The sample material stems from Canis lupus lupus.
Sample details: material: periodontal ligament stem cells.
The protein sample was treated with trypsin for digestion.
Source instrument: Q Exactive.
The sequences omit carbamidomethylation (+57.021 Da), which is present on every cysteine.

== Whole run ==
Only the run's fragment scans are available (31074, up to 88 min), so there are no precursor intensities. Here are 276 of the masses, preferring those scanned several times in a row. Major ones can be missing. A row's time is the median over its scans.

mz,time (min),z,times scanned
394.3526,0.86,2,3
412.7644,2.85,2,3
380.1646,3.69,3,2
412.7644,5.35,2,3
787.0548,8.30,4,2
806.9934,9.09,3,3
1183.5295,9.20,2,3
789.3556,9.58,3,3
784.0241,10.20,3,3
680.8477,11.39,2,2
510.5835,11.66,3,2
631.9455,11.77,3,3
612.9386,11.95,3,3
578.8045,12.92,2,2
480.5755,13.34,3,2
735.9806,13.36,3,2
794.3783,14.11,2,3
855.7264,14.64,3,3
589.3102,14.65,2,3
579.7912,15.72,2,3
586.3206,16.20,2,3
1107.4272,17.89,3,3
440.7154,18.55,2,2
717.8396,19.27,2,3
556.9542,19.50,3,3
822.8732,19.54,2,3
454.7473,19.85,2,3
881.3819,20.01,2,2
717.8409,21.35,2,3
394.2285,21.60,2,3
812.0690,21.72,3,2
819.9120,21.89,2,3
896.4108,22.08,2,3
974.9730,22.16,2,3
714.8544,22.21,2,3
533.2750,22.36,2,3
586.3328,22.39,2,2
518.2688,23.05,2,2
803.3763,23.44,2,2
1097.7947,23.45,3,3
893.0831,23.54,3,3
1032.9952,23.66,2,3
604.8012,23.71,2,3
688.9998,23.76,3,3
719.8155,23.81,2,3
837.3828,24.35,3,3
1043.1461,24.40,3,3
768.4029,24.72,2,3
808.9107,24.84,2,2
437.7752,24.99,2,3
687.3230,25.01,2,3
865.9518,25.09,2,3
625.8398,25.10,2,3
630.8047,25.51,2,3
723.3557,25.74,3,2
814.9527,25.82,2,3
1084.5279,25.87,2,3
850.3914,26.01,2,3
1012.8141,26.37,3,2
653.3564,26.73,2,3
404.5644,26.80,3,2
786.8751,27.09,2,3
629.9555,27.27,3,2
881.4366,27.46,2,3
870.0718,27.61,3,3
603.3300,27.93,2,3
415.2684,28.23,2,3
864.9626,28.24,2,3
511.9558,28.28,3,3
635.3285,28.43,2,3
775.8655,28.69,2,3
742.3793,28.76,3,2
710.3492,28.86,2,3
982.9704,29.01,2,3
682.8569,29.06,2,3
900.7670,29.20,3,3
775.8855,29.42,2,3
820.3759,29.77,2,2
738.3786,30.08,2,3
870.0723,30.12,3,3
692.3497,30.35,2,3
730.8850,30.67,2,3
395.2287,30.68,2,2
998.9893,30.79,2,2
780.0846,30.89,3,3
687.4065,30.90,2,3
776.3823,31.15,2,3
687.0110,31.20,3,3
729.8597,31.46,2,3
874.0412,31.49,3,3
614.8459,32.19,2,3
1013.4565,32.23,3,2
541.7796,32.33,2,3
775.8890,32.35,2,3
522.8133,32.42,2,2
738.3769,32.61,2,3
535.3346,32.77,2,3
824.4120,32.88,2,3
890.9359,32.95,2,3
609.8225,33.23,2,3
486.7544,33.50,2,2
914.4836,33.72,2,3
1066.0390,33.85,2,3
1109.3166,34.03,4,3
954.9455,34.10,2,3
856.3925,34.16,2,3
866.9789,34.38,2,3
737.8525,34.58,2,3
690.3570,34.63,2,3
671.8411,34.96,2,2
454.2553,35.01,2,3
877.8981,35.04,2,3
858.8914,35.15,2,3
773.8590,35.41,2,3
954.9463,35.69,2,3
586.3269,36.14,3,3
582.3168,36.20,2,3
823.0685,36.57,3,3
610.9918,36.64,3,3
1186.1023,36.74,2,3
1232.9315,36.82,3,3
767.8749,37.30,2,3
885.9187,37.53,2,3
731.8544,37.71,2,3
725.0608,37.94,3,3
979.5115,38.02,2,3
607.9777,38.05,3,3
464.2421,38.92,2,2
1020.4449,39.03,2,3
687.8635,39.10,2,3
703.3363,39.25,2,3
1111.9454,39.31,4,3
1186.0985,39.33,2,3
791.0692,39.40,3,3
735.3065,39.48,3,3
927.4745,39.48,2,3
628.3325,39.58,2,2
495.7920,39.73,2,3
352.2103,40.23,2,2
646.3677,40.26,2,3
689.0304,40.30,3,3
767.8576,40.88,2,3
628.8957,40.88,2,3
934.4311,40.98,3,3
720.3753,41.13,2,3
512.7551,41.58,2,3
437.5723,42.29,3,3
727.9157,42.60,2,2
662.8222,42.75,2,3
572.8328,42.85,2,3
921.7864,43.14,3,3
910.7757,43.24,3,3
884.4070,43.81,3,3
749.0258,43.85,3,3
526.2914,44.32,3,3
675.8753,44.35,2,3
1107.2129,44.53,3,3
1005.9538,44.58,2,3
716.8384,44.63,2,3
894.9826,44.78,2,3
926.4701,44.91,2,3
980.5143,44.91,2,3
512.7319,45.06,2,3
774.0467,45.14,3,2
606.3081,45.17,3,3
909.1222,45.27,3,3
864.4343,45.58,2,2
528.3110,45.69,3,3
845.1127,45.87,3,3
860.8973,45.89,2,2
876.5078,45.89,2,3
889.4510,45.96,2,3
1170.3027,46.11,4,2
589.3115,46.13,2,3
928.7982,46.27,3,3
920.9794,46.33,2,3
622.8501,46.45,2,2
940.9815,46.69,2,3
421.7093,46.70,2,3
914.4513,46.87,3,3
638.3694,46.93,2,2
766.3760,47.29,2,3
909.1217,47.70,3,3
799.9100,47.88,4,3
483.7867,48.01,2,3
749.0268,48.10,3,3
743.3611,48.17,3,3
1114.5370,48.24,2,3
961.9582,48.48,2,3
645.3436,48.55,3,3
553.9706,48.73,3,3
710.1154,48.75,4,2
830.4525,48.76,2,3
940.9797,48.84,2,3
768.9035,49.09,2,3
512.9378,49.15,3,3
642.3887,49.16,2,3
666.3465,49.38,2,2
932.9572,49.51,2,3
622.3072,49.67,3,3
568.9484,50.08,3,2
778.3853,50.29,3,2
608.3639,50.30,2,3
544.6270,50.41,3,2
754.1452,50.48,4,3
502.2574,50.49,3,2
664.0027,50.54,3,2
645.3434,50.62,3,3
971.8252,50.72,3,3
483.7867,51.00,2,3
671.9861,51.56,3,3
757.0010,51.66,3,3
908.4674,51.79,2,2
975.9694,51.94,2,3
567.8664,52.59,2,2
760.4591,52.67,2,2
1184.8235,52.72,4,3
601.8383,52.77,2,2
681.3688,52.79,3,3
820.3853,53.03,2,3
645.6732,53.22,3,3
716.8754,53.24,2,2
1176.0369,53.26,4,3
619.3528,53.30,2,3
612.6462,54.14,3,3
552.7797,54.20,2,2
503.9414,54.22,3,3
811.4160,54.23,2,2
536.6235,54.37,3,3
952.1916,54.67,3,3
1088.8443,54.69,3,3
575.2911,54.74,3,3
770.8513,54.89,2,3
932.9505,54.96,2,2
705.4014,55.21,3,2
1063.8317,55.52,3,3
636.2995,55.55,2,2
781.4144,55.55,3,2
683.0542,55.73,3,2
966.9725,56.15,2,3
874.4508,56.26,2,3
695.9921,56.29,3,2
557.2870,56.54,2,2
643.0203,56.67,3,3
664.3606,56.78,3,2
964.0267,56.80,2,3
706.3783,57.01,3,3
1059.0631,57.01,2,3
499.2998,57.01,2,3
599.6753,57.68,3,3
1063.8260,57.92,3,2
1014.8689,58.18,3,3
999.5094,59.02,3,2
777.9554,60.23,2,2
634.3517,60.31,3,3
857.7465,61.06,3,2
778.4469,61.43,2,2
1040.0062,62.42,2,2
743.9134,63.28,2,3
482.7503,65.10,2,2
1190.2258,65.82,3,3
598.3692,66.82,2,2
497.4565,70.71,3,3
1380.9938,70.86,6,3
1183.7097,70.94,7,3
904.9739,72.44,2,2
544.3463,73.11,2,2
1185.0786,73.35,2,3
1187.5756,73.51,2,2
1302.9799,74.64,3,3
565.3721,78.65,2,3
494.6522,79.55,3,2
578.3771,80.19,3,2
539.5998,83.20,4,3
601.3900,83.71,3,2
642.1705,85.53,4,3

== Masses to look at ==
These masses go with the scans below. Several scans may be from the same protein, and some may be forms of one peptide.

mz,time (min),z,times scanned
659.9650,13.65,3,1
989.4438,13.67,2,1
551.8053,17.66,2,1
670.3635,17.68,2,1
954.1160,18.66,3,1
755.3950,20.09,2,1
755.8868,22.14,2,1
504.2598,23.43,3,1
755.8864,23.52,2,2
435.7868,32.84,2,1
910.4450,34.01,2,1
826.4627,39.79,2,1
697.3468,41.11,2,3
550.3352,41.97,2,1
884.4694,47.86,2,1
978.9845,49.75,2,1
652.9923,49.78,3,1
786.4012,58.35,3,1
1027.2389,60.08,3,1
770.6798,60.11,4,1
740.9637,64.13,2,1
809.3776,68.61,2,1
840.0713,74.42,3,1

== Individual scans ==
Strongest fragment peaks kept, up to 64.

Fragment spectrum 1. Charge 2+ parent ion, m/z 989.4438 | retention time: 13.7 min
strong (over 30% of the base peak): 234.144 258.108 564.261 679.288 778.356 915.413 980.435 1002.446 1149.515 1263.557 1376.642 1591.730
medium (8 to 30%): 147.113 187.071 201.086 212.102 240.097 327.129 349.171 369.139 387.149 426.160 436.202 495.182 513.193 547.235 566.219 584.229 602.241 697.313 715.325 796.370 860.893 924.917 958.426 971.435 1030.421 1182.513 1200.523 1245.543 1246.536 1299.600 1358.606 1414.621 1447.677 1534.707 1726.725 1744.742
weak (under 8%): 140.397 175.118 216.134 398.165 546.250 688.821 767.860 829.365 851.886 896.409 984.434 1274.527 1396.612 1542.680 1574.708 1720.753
Best candidate: EGAEGSAINFSHVDQSDSK, probability 0.99
Ion assignments: y1 (147.113), y2 (234.144), y3 (349.171), y4 (436.202), y5 (564.261), y6 (679.288), y7 (778.356), y8 (915.413), y9 (1002.446), y10 (1149.515), y11 (1263.557), y12 (1376.642), y12^2 (688.821), y13 (1447.677), y14 (1534.707), y14^2 (767.860), y15 (1591.730), y15^2 (796.370), y16^2 (860.893), y17^2 (896.409), y18^2 (924.917), b2 (187.071), b3 (258.108), b4 (387.149), b7 (602.241), b8 (715.325), b9 (829.365), b12 (1200.523), b13 (1299.600), b14 (1414.621), b15 (1542.680), b17 (1744.742), y2-H2O (216.134), y5-H2O (546.250), y5-NH3 (547.235), y9-H2O (984.434), y11-H2O (1245.543), y11-NH3 (1246.536), y15-NH3 (1574.708), y16-H2O^2 (851.886), b3-H2O (240.097), b4-H2O (369.139), b5-H2O (426.160), b6-H2O (513.193), b7-H2O (584.229), b8-H2O (697.313), b10-H2O (958.426), b12-H2O (1182.513), b14-H2O (1396.612), b17-H2O (1726.725), prec-H2O^2 (980.435), AE internal (201.086)

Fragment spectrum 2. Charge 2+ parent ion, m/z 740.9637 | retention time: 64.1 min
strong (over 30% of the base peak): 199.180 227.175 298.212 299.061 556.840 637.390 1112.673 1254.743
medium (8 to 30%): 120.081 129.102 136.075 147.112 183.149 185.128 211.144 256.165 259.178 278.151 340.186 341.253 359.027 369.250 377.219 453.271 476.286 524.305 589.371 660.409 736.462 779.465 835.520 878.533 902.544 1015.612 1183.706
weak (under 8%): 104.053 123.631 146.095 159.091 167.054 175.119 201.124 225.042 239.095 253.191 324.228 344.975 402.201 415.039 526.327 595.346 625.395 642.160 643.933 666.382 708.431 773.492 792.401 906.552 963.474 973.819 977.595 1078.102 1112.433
Best candidate: ILAAPIELALVVMK, probability 0.99
Ion assignments: y1 (147.112), y2 (278.151), y3 (377.219), y4 (476.286), y5 (589.371), y6 (660.409), y7 (773.492), y8 (902.544), y9 (1015.612), y10 (1112.673), y10^2 (556.840), y11 (1183.706), y12 (1254.743), b2 (227.175), b3 (298.212), b4 (369.250), b7 (708.431), y1-H2O (129.102), a2 (199.180), a4 (341.253), PI-CO internal (183.149), LA internal (185.128), PI internal (211.144), LAA internal (256.165), PIE internal (340.186), PIEL internal (453.271), PIELA internal (524.305), PIELAL internal (637.390), M immonium (104.053)

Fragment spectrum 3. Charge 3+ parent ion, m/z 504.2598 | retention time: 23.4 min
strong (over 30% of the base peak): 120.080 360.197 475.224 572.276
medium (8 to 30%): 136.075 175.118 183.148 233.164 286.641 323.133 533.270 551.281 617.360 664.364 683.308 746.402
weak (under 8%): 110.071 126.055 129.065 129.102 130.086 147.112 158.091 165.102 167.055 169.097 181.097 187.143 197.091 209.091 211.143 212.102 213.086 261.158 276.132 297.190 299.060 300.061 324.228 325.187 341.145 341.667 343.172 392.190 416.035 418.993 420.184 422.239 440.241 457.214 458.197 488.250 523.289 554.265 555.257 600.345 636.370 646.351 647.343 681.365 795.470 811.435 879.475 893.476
Best candidate: EPNPILFQPN[+0.9840]GGAR, probability 0.99
Ion assignments: y1 (175.118), y4 (360.197), y5 (475.224), y6 (572.276), y6^2 (286.641), b3 (341.145), b5 (551.281), b6 (664.364), b7 (811.435), y1-NH3 (158.091), y4-NH3 (343.172), y5-NH3 (458.197), y7-NH3 (683.308), b2-H2O (209.091), b3-H2O (323.133), b4-H2O (420.184), b5-H2O (533.270), b6-H2O (646.351), b6-NH3 (647.343), a5 (523.289), a6 (636.370), GA internal (129.065), PI-CO internal (183.148), PI internal (211.143), PN internal (212.102), PN[+0.9840] internal (213.086), LF-CO internal (233.164), LF internal (261.158), FQ internal (276.132), PIL internal (324.228), NPI internal (325.187), PNPI internal (422.239), F immonium (120.080)

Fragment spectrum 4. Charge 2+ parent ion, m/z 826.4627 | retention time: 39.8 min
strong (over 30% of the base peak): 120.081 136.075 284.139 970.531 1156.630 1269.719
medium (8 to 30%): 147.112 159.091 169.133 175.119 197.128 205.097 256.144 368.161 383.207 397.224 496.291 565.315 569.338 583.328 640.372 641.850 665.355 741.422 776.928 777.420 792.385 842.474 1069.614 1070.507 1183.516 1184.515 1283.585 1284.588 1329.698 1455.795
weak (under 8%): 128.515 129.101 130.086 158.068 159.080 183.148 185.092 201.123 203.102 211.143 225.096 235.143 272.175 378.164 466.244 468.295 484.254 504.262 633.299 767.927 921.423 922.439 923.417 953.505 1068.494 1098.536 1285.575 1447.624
Best candidate: VPWLSVQTTAPSPLR, probability 0.99
Ion assignments: y1 (175.119), y5 (569.338), y6 (640.372), y7 (741.422), y8 (842.474), y9 (970.531), y11 (1156.630), y12 (1269.719), y13 (1455.795), y14^2 (776.928), b2 (197.128), b3 (383.207), b4 (496.291), b5 (583.328), y9-NH3 (953.505), y14-H2O^2 (767.927), b5-H2O (565.315), a2 (169.133), a4 (468.295), PL-CO internal (183.148), PS internal (185.092), LS internal (201.123), TT internal (203.102), PL internal (211.143), PW-CO internal (256.144), PW internal (284.139), PWL internal (397.224), PWLS internal (484.254), W immonium (159.091)

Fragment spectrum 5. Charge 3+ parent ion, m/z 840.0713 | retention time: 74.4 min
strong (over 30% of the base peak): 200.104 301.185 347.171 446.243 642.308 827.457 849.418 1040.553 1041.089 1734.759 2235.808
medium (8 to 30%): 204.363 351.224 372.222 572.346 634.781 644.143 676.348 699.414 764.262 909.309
Best candidate: not identified

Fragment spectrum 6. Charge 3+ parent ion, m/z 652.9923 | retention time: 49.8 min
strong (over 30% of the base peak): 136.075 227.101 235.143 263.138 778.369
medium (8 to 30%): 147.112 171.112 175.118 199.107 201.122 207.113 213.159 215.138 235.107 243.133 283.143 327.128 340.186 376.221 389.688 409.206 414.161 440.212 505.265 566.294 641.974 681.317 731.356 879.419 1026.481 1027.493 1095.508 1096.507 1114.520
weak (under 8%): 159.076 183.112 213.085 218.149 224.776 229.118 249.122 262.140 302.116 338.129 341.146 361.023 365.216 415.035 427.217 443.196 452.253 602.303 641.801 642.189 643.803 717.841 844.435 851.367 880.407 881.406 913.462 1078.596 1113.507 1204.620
Best candidate: YVLEPEISFTPDNSFAK, probability 0.99
Ion assignments: y1 (147.112), y2 (218.149), y3 (365.216), y3^2 (183.112), y4 (452.253), y5 (566.294), y6 (681.317), y7 (778.369), y7^2 (389.688), y8 (879.419), y8^2 (440.212), y9 (1026.481), y10 (1113.507), b2 (263.138), b3 (376.221), b4 (505.265), b6 (731.356), b7 (844.435), y2-NH3 (201.122), y10-H2O (1095.508), y13-H2O^2 (717.841), b8-H2O (913.462), a2 (235.143), TP-CO internal (171.112), TP internal (199.107), SF-CO internal (207.113), PD internal (213.085), VL internal (213.159), LE-CO internal (215.138), EP internal (227.101), SF internal (235.107), LE internal (243.133), FT internal (249.122), PDN internal (327.128), LEP internal (340.186), PDNS internal (414.161), PEIS internal (427.217), Y immonium (136.075), y9 M+1 (1027.493), y10-H2O M+1 (1096.507)

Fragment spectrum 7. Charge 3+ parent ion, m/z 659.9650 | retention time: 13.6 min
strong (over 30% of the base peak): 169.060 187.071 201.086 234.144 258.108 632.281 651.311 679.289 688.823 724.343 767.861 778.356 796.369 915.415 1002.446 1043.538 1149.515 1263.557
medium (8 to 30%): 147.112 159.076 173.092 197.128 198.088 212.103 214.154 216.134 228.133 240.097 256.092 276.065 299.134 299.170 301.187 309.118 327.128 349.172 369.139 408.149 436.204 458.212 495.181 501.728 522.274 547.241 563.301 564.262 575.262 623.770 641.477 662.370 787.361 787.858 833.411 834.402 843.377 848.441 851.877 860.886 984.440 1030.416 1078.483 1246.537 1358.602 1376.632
The same neutral mass as scan 1, in a different charge state and at about the same time. Shared peaks include that scan's y9, y10, y11, y12, y12^2, y14^2, y15^2 and y16^2.
Best candidate: EGAEGSAINFSHVDQSDSK, probability 0.99
Ion assignments: y1 (147.112), y2 (234.144), y3 (349.172), y4 (436.204), y5 (564.262), y6 (679.289), y7 (778.356), y8 (915.415), y8^2 (458.212), y9 (1002.446), y9^2 (501.728), y10 (1149.515), y10^2 (575.262), y11 (1263.557), y11^2 (632.281), y12 (1376.632), y12^2 (688.823), y13^2 (724.343), y14^2 (767.861), y15^2 (796.369), y16^2 (860.886), b2 (187.071), b3 (258.108), y2-H2O (216.134), y5-NH3 (547.241), y9-H2O (984.440), y11-NH3 (1246.537), y11-NH3^2 (623.770), y15-H2O^2 (787.361), y15-NH3^2 (787.858), y16-H2O^2 (851.877), b2-H2O (169.060), b3-H2O (240.097), b4-H2O (369.139), a2 (159.076), AE-CO internal (173.092), AE internal (201.086), IN internal (228.133), AIN internal (299.170)

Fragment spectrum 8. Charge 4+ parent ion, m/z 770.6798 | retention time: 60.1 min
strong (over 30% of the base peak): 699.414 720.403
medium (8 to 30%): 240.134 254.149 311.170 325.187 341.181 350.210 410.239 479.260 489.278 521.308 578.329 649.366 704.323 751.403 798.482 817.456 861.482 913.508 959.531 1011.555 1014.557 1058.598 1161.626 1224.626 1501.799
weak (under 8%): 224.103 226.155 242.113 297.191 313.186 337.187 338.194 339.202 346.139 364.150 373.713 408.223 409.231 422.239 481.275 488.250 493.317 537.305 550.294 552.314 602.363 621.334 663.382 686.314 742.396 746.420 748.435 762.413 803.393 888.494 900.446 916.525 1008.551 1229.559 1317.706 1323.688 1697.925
Best candidate: AAPAPAAAVPAAVPGVAPVPSGVFTDVPISNIR, probability 0.99
Ion assignments: y4 (489.278), y5 (602.363), y6 (699.414), y6^2 (350.210), y7 (798.482), y8 (913.508), y9 (1014.557), y10 (1161.626), y12 (1317.706), y14 (1501.799), y14^2 (751.403), y16 (1697.925), y20^2 (1011.555), b3 (240.134), b4 (311.170), b5 (408.223), b6 (479.260), b7 (550.294), b8 (621.334), b9 (720.403), b10 (817.456), b11 (888.494), b12 (959.531), b13 (1058.598), y14-H2O^2 (742.396), PSG-H2O internal (224.103), PSG internal (242.113), VPG internal (254.149), AAAV internal (313.186), AVPG internal (325.187), APAP internal (337.187), AAVP internal (339.202), VPSG internal (341.181), FTD-H2O internal (346.139), FTD internal (364.150), PAAAV internal (410.239), PGVAP internal (422.239), PSGVF internal (488.250), PGVAPV internal (521.308), PVPSGV internal (537.305)

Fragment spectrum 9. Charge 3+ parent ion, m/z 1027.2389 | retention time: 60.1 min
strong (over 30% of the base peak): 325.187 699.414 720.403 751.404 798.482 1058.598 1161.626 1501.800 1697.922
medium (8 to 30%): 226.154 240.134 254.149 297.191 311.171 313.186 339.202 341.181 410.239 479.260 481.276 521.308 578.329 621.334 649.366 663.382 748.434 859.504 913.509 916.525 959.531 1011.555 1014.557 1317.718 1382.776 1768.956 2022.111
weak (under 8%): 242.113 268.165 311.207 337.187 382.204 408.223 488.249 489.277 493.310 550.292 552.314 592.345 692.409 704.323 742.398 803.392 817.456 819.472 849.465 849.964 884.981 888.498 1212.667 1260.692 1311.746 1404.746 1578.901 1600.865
Same neutral mass as scan 8, in a different charge state and at about the same time. Shared peaks include scan 8's y8, y9, y10, y12, y14, y14^2, y16 and y20^2.
Best candidate: AAPAPAAAVPAAVPGVAPVPSGVFTDVPISNIR, probability 0.99
Ion assignments: y4 (489.277), y6 (699.414), y7 (798.482), y8 (913.509), y9 (1014.557), y10 (1161.626), y11 (1260.692), y12 (1317.718), y13 (1404.746), y14 (1501.800), y14^2 (751.404), y15 (1600.865), y16 (1697.922), y16^2 (849.465), y17 (1768.956), y17^2 (884.981), y20 (2022.111), y20^2 (1011.555), b3 (240.134), b4 (311.171), b5 (408.223), b6 (479.260), b7 (550.292), b8 (621.334), b9 (720.403), b10 (817.456), b11 (888.498), b12 (959.531), b13 (1058.598), b15 (1212.667), b16 (1311.746), b17 (1382.776), b19 (1578.901), y14-H2O^2 (742.398), a9 (692.409), PSG internal (242.113), VPG internal (254.149), AVP internal (268.165), AAAV internal (313.186), AVPG internal (325.187), APAP internal (337.187), AAVP internal (339.202), VPSG internal (341.181), PAAAV internal (410.239), PSGVF internal (488.249), PGVAPV internal (521.308), y16^2 M+1 (849.964)

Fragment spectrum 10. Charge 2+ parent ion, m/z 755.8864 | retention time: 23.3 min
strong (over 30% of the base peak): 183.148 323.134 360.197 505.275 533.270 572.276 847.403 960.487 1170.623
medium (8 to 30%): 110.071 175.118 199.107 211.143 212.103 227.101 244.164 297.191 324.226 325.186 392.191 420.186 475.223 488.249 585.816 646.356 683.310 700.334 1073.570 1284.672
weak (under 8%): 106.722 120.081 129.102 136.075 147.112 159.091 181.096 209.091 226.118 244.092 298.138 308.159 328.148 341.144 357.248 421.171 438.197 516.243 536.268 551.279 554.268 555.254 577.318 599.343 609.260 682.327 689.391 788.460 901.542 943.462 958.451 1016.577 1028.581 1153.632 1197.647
The same neutral mass as scan 3, in a different charge state and at about the same time. Recurring here: scan 3's b3, b5, y1, y4, y5 and y6.
Best candidate: EPNPILFQPN[+0.9840]GGAR, probability 0.99
Ion assignments: y1 (175.118), y4 (360.197), y5 (475.223), y6 (572.276), y7 (700.334), y8 (847.403), y9 (960.487), y10 (1073.570), y11 (1170.623), y11^2 (585.816), y12 (1284.672), b2 (227.101), b3 (341.144), b4 (438.197), b5 (551.279), y6-NH3 (555.254), y7-NH3 (683.310), y9-NH3 (943.462), b2-H2O (209.091), b3-H2O (323.134), b4-H2O (420.186), b4-NH3 (421.171), b5-H2O (533.270), b6-H2O (646.356), a2 (199.107), PI-CO internal (183.148), PI internal (211.143), PN internal (212.103), QP internal (226.118), PIL internal (324.226), NPI internal (325.186), F immonium (120.081)

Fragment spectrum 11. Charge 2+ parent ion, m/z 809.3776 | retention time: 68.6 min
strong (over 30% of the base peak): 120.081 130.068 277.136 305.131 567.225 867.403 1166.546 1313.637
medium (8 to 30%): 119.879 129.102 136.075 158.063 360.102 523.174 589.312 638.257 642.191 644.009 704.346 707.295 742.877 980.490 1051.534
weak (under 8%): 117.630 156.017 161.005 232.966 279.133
Best candidate: [+26.0157]-MFFDALYDEDVVK, probability 0.90
Ion assignments: y5 (589.312), y6 (704.346), y7 (867.403), y8 (980.490), y9 (1051.534), y10 (1166.546), y11 (1313.637), b1 (158.063), b2 (305.131), b4 (567.225), b5 (638.257), y1-H2O (129.102), a1 (130.068), a2 (277.136), DED internal (360.102), F immonium (120.081), Y immonium (136.075)

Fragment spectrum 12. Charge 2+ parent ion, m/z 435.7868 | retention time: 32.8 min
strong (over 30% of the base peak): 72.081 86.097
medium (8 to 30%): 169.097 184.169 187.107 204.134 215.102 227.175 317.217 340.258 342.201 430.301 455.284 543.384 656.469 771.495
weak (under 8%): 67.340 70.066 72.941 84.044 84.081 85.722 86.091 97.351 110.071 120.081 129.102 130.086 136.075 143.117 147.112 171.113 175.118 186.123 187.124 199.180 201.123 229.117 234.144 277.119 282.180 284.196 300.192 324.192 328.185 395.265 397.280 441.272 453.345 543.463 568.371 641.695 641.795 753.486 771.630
Best candidate: VDLLLLGK, probability 0.99
Ion assignments: y1 (147.112), y2 (204.134), y3 (317.217), y4 (430.301), y5 (543.384), y6 (656.469), y7 (771.495), b2 (215.102), b3 (328.185), b4 (441.272), y1-H2O (129.102), y1-NH3 (130.086), y2-H2O (186.123), y7-H2O (753.486), a2 (187.107), a3 (300.192), LG-CO internal (143.117), LG internal (171.113), LL-CO internal (199.180), DL-CO internal (201.123), LL internal (227.175), DL internal (229.117), LLG internal (284.196), LLL internal (340.258), DLL internal (342.201), LLLG internal (397.280), LLLL internal (453.345), DLLL internal (455.284), V immonium (72.081), K-NH3 immonium (84.081), L/I immonium (86.097)

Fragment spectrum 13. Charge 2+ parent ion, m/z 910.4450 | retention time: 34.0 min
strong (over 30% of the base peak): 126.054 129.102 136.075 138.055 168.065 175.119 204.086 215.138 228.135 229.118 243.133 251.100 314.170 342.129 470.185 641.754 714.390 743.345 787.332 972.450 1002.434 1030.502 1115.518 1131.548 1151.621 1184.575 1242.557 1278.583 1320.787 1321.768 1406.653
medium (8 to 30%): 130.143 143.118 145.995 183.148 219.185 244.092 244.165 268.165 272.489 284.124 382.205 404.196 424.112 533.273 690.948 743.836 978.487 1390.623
Best candidate: ELAVQYLNTYYGCPK selected as M+1, probability 0.99
Ion assignments: y2 (244.165), y3 (404.196), y8 (1002.434), y9 (1115.518), y10 (1278.583), y11 (1406.653), b2 (243.133), b3 (314.170), y1-H2O (129.102), a2 (215.138), Y immonium (136.075)

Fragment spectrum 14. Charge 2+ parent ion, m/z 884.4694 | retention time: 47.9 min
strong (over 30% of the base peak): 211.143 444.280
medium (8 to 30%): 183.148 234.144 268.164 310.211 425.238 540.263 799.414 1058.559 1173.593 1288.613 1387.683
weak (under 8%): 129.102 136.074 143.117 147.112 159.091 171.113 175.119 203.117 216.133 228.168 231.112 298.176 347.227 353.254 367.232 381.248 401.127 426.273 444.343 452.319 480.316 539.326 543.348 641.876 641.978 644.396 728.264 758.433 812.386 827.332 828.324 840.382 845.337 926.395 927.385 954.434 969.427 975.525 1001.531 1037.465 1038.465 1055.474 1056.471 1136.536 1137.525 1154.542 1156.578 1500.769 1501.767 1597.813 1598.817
Best candidate: GLPLVDDGGWNTVPISK, probability 0.99
Ion assignments: y1 (147.112), y2 (234.144), y3 (347.227), y4 (444.280), y5 (543.348), y6 (644.396), y7 (758.433), y9 (1001.531), y10 (1058.559), y11 (1173.593), y12 (1288.613), y13 (1387.683), y14 (1500.769), y15 (1597.813), y15^2 (799.414), b2 (171.113), b3 (268.164), b4 (381.248), b5 (480.316), y1-H2O (129.102), y2-H2O (216.133), y4-H2O (426.273), a2 (143.117), a4 (353.254), a5 (452.319), LP-CO internal (183.148), LP internal (211.143), TVP internal (298.176), PLV internal (310.211), PLVD internal (425.238), PLVDD internal (540.263), W immonium (159.091), y14 M+1 (1501.767), y15 M+1 (1598.817)

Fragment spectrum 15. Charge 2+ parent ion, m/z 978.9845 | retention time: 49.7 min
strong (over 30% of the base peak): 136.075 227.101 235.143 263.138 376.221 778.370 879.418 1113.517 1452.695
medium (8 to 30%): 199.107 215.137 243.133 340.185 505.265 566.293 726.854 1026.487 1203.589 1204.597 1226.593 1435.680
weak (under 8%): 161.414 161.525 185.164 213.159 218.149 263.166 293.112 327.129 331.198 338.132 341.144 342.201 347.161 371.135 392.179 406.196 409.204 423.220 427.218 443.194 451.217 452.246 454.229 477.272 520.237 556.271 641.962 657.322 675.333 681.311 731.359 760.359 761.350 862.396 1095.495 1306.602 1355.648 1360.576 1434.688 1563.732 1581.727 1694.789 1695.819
The same neutral mass as scan 6, at another charge and at about the same time. The peaks in common include that scan's y2, y4, y5, y6, y7, y8, y9 and y10.
Best candidate: YVLEPEISFTPDNSFAK, probability 0.99
Ion assignments: y2 (218.149), y4 (452.246), y5 (566.293), y6 (681.311), y7 (778.370), y8 (879.418), y9 (1026.487), y10 (1113.517), y11 (1226.593), y12 (1355.648), y13 (1452.695), y13^2 (726.854), y14 (1581.727), b2 (263.138), b3 (376.221), b4 (505.265), b6 (731.359), y7-H2O (760.359), y7-NH3 (761.350), y8-NH3 (862.396), y10-H2O (1095.495), y13-H2O (1434.688), y13-NH3 (1435.680), y14-H2O (1563.732), a2 (235.143), a4 (477.272), VL-CO internal (185.164), TP internal (199.107), VL internal (213.159), LE-CO internal (215.137), EP internal (227.101), LE internal (243.133), PDN internal (327.129), LEP internal (340.185), VLE internal (342.201), PEIS internal (427.218), PEISFT internal (675.333), Y immonium (136.075)

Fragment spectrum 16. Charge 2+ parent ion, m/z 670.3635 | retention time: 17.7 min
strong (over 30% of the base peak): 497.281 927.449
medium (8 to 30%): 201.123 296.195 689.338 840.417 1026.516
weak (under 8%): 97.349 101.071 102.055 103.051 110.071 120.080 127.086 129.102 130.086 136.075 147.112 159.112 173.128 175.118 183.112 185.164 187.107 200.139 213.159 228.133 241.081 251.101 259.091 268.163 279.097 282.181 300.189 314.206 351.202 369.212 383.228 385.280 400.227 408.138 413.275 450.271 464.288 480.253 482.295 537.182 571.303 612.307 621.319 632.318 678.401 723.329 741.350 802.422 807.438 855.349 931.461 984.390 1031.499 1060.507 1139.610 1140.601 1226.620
Best candidate: LSIVSVEDPPQR, probability 0.99
Ion assignments: y1 (175.118), y3 (400.227), y4 (497.281), y5 (612.307), y6 (741.350), y7 (840.417), y8 (927.449), y9 (1026.516), y10 (1139.610), b2 (201.123), b3 (314.206), b4 (413.275), y4-NH3 (480.253), b2-H2O (183.112), b3-H2O (296.195), b5-H2O (482.295), a2 (173.128), a4 (385.280), VS-CO internal (159.112), IV-CO internal (185.164), VS internal (187.107), IV internal (213.159), SIV-H2O internal (282.181), SIV internal (300.189), Q immonium (101.071), E immonium (102.055)

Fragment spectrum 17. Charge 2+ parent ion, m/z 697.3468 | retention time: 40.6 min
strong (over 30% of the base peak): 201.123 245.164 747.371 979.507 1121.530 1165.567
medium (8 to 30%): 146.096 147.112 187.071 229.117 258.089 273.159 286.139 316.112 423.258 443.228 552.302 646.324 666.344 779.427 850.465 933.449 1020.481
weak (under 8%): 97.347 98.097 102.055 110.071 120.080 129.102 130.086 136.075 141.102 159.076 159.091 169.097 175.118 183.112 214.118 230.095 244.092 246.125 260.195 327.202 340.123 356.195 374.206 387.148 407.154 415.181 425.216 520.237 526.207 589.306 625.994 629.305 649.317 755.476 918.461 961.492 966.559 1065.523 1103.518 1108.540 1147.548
Best candidate: DLGEEALNEYLK, probability 0.99
Ion assignments: y1 (147.112), y2 (260.195), y3 (423.258), y4 (552.302), y5 (666.344), y6 (779.427), y7 (850.465), y8 (979.507), y9 (1108.540), y10 (1165.567), b2 (229.117), b3 (286.139), b4 (415.181), y1-H2O (129.102), y1-NH3 (130.086), y5-NH3 (649.317), y8-H2O (961.492), y10-H2O (1147.548), b5-H2O (526.207), a2 (201.123), GE-CO internal (159.076), GE internal (187.071), NE internal (244.092), GEE internal (316.112), GEEA internal (387.148), NEY internal (407.154), LNEY internal (520.237), E immonium (102.055), Y immonium (136.075)

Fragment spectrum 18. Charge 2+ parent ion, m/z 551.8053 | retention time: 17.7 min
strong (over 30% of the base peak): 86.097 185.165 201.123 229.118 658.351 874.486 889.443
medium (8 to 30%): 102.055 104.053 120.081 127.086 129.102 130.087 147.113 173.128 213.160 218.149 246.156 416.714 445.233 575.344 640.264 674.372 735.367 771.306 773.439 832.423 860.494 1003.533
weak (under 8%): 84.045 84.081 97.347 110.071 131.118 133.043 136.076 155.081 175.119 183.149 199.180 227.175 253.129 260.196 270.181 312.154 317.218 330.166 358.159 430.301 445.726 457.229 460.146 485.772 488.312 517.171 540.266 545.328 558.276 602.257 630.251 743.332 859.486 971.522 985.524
Best candidate: VETVEDLVAK, probability 0.99
Ion assignments: y1 (147.113), y2 (218.149), y3 (317.218), y4 (430.301), y5 (545.328), y6 (674.372), y7 (773.439), y8 (874.486), y9 (1003.533), b2 (229.118), b3 (330.166), b5 (558.276), y1-H2O (129.102), y1-NH3 (130.087), y9-H2O (985.524), b3-H2O (312.154), b5-H2O (540.266), a2 (201.123), LV-CO internal (185.165), LV internal (213.160), EDL internal (358.159), VEDL internal (457.229), E-H2O immonium (84.045), K-NH3 immonium (84.081), L/I immonium (86.097), E immonium (102.055)

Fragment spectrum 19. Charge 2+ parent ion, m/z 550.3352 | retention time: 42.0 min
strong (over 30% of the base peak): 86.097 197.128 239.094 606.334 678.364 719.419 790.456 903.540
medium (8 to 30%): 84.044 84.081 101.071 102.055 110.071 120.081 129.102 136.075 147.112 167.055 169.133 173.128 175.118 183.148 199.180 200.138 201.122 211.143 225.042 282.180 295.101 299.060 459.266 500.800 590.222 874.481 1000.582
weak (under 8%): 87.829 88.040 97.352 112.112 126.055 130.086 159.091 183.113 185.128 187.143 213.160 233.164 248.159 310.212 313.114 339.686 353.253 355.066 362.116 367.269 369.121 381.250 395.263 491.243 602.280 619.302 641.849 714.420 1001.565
Best candidate: VPLALFGLNR, probability 0.99
Ion assignments: y1 (175.118), y4 (459.266), y5 (606.334), y6 (719.419), y7 (790.456), y8 (903.540), y9^2 (500.800), b2 (197.128), b3 (310.212), b4 (381.250), a2 (169.133), a4 (353.253), PL-CO internal (183.148), LA internal (185.128), PL internal (211.143), PLA internal (282.180), PLAL internal (395.263), L/I immonium (86.097), F immonium (120.081)

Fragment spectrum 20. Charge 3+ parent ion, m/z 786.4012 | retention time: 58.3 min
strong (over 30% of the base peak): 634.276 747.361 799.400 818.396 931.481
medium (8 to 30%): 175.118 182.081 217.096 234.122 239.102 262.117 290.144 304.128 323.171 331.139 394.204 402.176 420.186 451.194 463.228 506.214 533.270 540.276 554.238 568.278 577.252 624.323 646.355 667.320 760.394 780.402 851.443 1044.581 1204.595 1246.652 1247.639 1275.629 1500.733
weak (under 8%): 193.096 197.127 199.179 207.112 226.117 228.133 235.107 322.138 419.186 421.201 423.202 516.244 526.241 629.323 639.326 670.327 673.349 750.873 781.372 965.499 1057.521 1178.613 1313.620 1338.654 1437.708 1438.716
Best candidate: NFSAIINPPQACILAIGASEDR, probability 0.99
Ion assignments: y1 (175.118), y2 (290.144), y3 (419.186), y4 (506.214), y5 (577.252), y6 (634.276), y7 (747.361), y8 (818.396), y9 (931.481), y11 (1204.595), y12 (1275.629), y14 (1500.733), y14^2 (750.873), y15^2 (799.400), b2 (262.117), b4 (420.186), b5 (533.270), b6 (646.355), b7 (760.394), b12 (1313.620), b3-H2O (331.139), b4-H2O (402.176), b5-NH3 (516.244), b6-NH3 (629.323), a2 (234.122), prec-H2O^3 (780.402), FS-CO internal (207.112), FS-H2O internal (217.096), PQ internal (226.117), IN internal (228.133), FS internal (235.107), PPQ internal (323.171), PPQA internal (394.204), PPQAC internal (554.238), PPQACI internal (667.320)

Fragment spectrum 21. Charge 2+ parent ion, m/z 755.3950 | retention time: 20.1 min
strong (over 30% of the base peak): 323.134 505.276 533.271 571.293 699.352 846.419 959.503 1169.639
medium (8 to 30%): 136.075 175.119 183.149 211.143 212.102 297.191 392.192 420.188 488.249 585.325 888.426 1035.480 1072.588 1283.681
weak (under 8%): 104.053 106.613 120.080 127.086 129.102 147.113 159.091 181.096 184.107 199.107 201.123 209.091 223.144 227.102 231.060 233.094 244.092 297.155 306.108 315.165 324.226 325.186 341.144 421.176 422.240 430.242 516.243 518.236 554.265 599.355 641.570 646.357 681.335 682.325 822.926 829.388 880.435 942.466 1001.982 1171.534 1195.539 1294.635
Relative to scan 3, this peptide measures about 0.98 Da lighter. Recurring here: that scan's b3 and y1. Shifted by that mass: that scan's y6 to 571.293.
Best candidate: EPNPILFQPNGGAR, probability 0.99
Ion assignments: y1 (175.119), y6 (571.293), y7 (699.352), y8 (846.419), y9 (959.503), y10 (1072.588), y11 (1169.639), y11^2 (585.325), y12 (1283.681), b2 (227.102), b3 (341.144), y6-NH3 (554.265), y7-NH3 (682.325), y8-NH3 (829.388), b2-H2O (209.091), b3-H2O (323.134), b4-H2O (420.188), b5-H2O (533.271), b6-H2O (646.357), a2 (199.107), PI-CO internal (183.149), PN-CO internal (184.107), PI internal (211.143), PN internal (212.102), PIL internal (324.226), NPI internal (325.186), PNPI internal (422.240), PILFQ internal (599.355), F immonium (120.080)

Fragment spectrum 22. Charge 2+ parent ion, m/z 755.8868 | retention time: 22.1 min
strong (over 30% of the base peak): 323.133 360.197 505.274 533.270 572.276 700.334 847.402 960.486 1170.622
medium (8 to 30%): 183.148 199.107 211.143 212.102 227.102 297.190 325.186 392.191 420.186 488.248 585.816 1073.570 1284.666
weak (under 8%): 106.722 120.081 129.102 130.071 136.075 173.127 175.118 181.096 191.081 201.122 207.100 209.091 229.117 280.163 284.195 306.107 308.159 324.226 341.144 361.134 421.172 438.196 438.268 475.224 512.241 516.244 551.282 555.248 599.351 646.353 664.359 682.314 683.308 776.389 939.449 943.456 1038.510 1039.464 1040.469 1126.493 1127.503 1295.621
The same precursor as scan 10. Recurring here: scan 10's y6, y7, y8, y9, y10, y11, y11^2 and y12.
Best candidate: EPNPILFQPN[+0.9840]GGAR, probability 0.99
Ion assignments: y1 (175.118), y4 (360.197), y5 (475.224), y6 (572.276), y7 (700.334), y8 (847.402), y9 (960.486), y10 (1073.570), y11 (1170.622), y11^2 (585.816), y12 (1284.666), b2 (227.102), b3 (341.144), b4 (438.196), b5 (551.282), b6 (664.359), y6-NH3 (555.248), y7-NH3 (683.308), y9-NH3 (943.456), b2-H2O (209.091), b3-H2O (323.133), b4-H2O (420.186), b4-NH3 (421.172), b5-H2O (533.270), b6-H2O (646.353), a2 (199.107), PI-CO internal (183.148), PI internal (211.143), PN internal (212.102), PIL internal (324.226), NPI internal (325.186), NPIL internal (438.268), PILFQ internal (599.351), F immonium (120.081)

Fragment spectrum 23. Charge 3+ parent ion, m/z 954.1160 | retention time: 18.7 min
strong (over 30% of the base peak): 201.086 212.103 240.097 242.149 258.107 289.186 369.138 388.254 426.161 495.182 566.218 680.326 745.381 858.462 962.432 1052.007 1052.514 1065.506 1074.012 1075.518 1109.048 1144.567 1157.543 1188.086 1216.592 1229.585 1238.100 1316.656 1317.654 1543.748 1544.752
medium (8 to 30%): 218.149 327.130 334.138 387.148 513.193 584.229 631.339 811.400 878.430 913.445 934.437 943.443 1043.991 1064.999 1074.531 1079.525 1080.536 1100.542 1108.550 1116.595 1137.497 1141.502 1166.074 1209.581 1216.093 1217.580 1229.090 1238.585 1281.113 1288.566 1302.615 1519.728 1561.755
Best candidate: EGAEGSAINFSHVDQSDSK[+43.0058]LNNEVAAK, probability 0.40
Ion assignments: y2 (218.149), y3 (289.186), y4 (388.254), y6 (631.339), y7 (745.381), y8 (858.462), y10 (1116.595), b3 (258.107), b4 (387.148), y17-NH3^2 (934.437), y19-NH3^2 (1064.999), y23-NH3^2 (1229.090), b3-H2O (240.097), b4-H2O (369.138), b5-H2O (426.161), b6-H2O (513.193), b7-H2O (584.229), VAA internal (242.149), y19-NH3^2 M+1 (1065.506), y23-NH3^2 M+1 (1229.585)

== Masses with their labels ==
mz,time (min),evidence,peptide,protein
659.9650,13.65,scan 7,EGAEGSAINFSHVDQSDSK,CYBRD1
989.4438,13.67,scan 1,EGAEGSAINFSHVDQSDSK,CYBRD1
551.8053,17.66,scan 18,VETVEDLVAK,CLDND2
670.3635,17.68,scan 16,LSIVSVEDPPQR,CLDND2
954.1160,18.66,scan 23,EGAEGSAINFSHVDQSDSK[+43.0058]LNNEVAAK (only a guess),"CYBRD1, if the peptide is right"
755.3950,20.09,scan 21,EPNPILFQPNGGAR,CYBRD1
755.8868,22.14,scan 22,EPNPILFQPN[+0.9840]GGAR,CYBRD1
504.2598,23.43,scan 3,EPNPILFQPN[+0.9840]GGAR,CYBRD1
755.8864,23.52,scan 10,EPNPILFQPN[+0.9840]GGAR,CYBRD1
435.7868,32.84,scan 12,VDLLLLGK,CLDND2
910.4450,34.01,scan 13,ELAVQYLNTYYGCPK selected as M+1,72 kDa type IV collagenase (A0A8C0S3U9)
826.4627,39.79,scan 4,VPWLSVQTTAPSPLR,CHPF
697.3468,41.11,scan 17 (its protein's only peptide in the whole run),DLGEEALNEYLK,10-formyltetrahydrofolate dehydrogenase (A0A8C0PNX7) (rests on one peptide)
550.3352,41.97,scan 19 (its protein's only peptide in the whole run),VPLALFGLNR,Xaa-Pro dipeptidase (A0A8C0LZG1) (rests on one peptide)
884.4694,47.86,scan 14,GLPLVDDGGWNTVPISK,EIF4G1
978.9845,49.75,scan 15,YVLEPEISFTPDNSFAK,UGGT1
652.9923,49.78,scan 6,YVLEPEISFTPDNSFAK,UGGT1
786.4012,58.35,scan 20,NFSAIINPPQACILAIGASEDR,DLAT
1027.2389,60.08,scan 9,AAPAPAAAVPAAVPGVAPVPSGVFTDVPISNIR,DLAT
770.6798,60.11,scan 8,AAPAPAAAVPAAVPGVAPVPSGVFTDVPISNIR,DLAT
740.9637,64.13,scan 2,ILAAPIELALVVMK,UGGT1
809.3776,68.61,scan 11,[+26.0157]-MFFDALYDEDVVK,EIF4G1
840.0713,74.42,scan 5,unknown,-

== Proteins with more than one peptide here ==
- Scans 1, 3, 7, 10, 21 and 22: 2 peptides of Plasma membrane ascorbate-dependent reductase CYBRD1 (CYBRD1, A0A8C0N0U4). These scans cover residues 226-258 of its 281 residues. Scan 23 may belong here too.
- Scans 2, 6 and 15: 2 peptides of UDP-glucose glycoprotein glucosyltransferase 1 (UGGT1, A0A8C0N6B9). These scans cover residues 334-347 and 1039-1055 of its 1557 residues.
- Scans 8, 9 and 20: 2 peptides of Acetyltransferase component of pyruvate dehydrogenase complex (DLAT, A0A8C0NAN7). These scans cover residues 397-429 and 575-596 of its 647 residues.
- Scans 11 and 14: 2 peptides of Eukaryotic translation initiation factor 4 gamma 1 (EIF4G1, A0A8C0TV87). These scans cover residues 1053-1069 and 1554-1566 of its 1610 residues.
- Scans 12, 16 and 18: 3 peptides of Electron transfer flavoprotein subunit beta (CLDND2, A0A8C0M9L7). These scans cover residues 326-333, 431-442 and 448-457 of its 464 residues.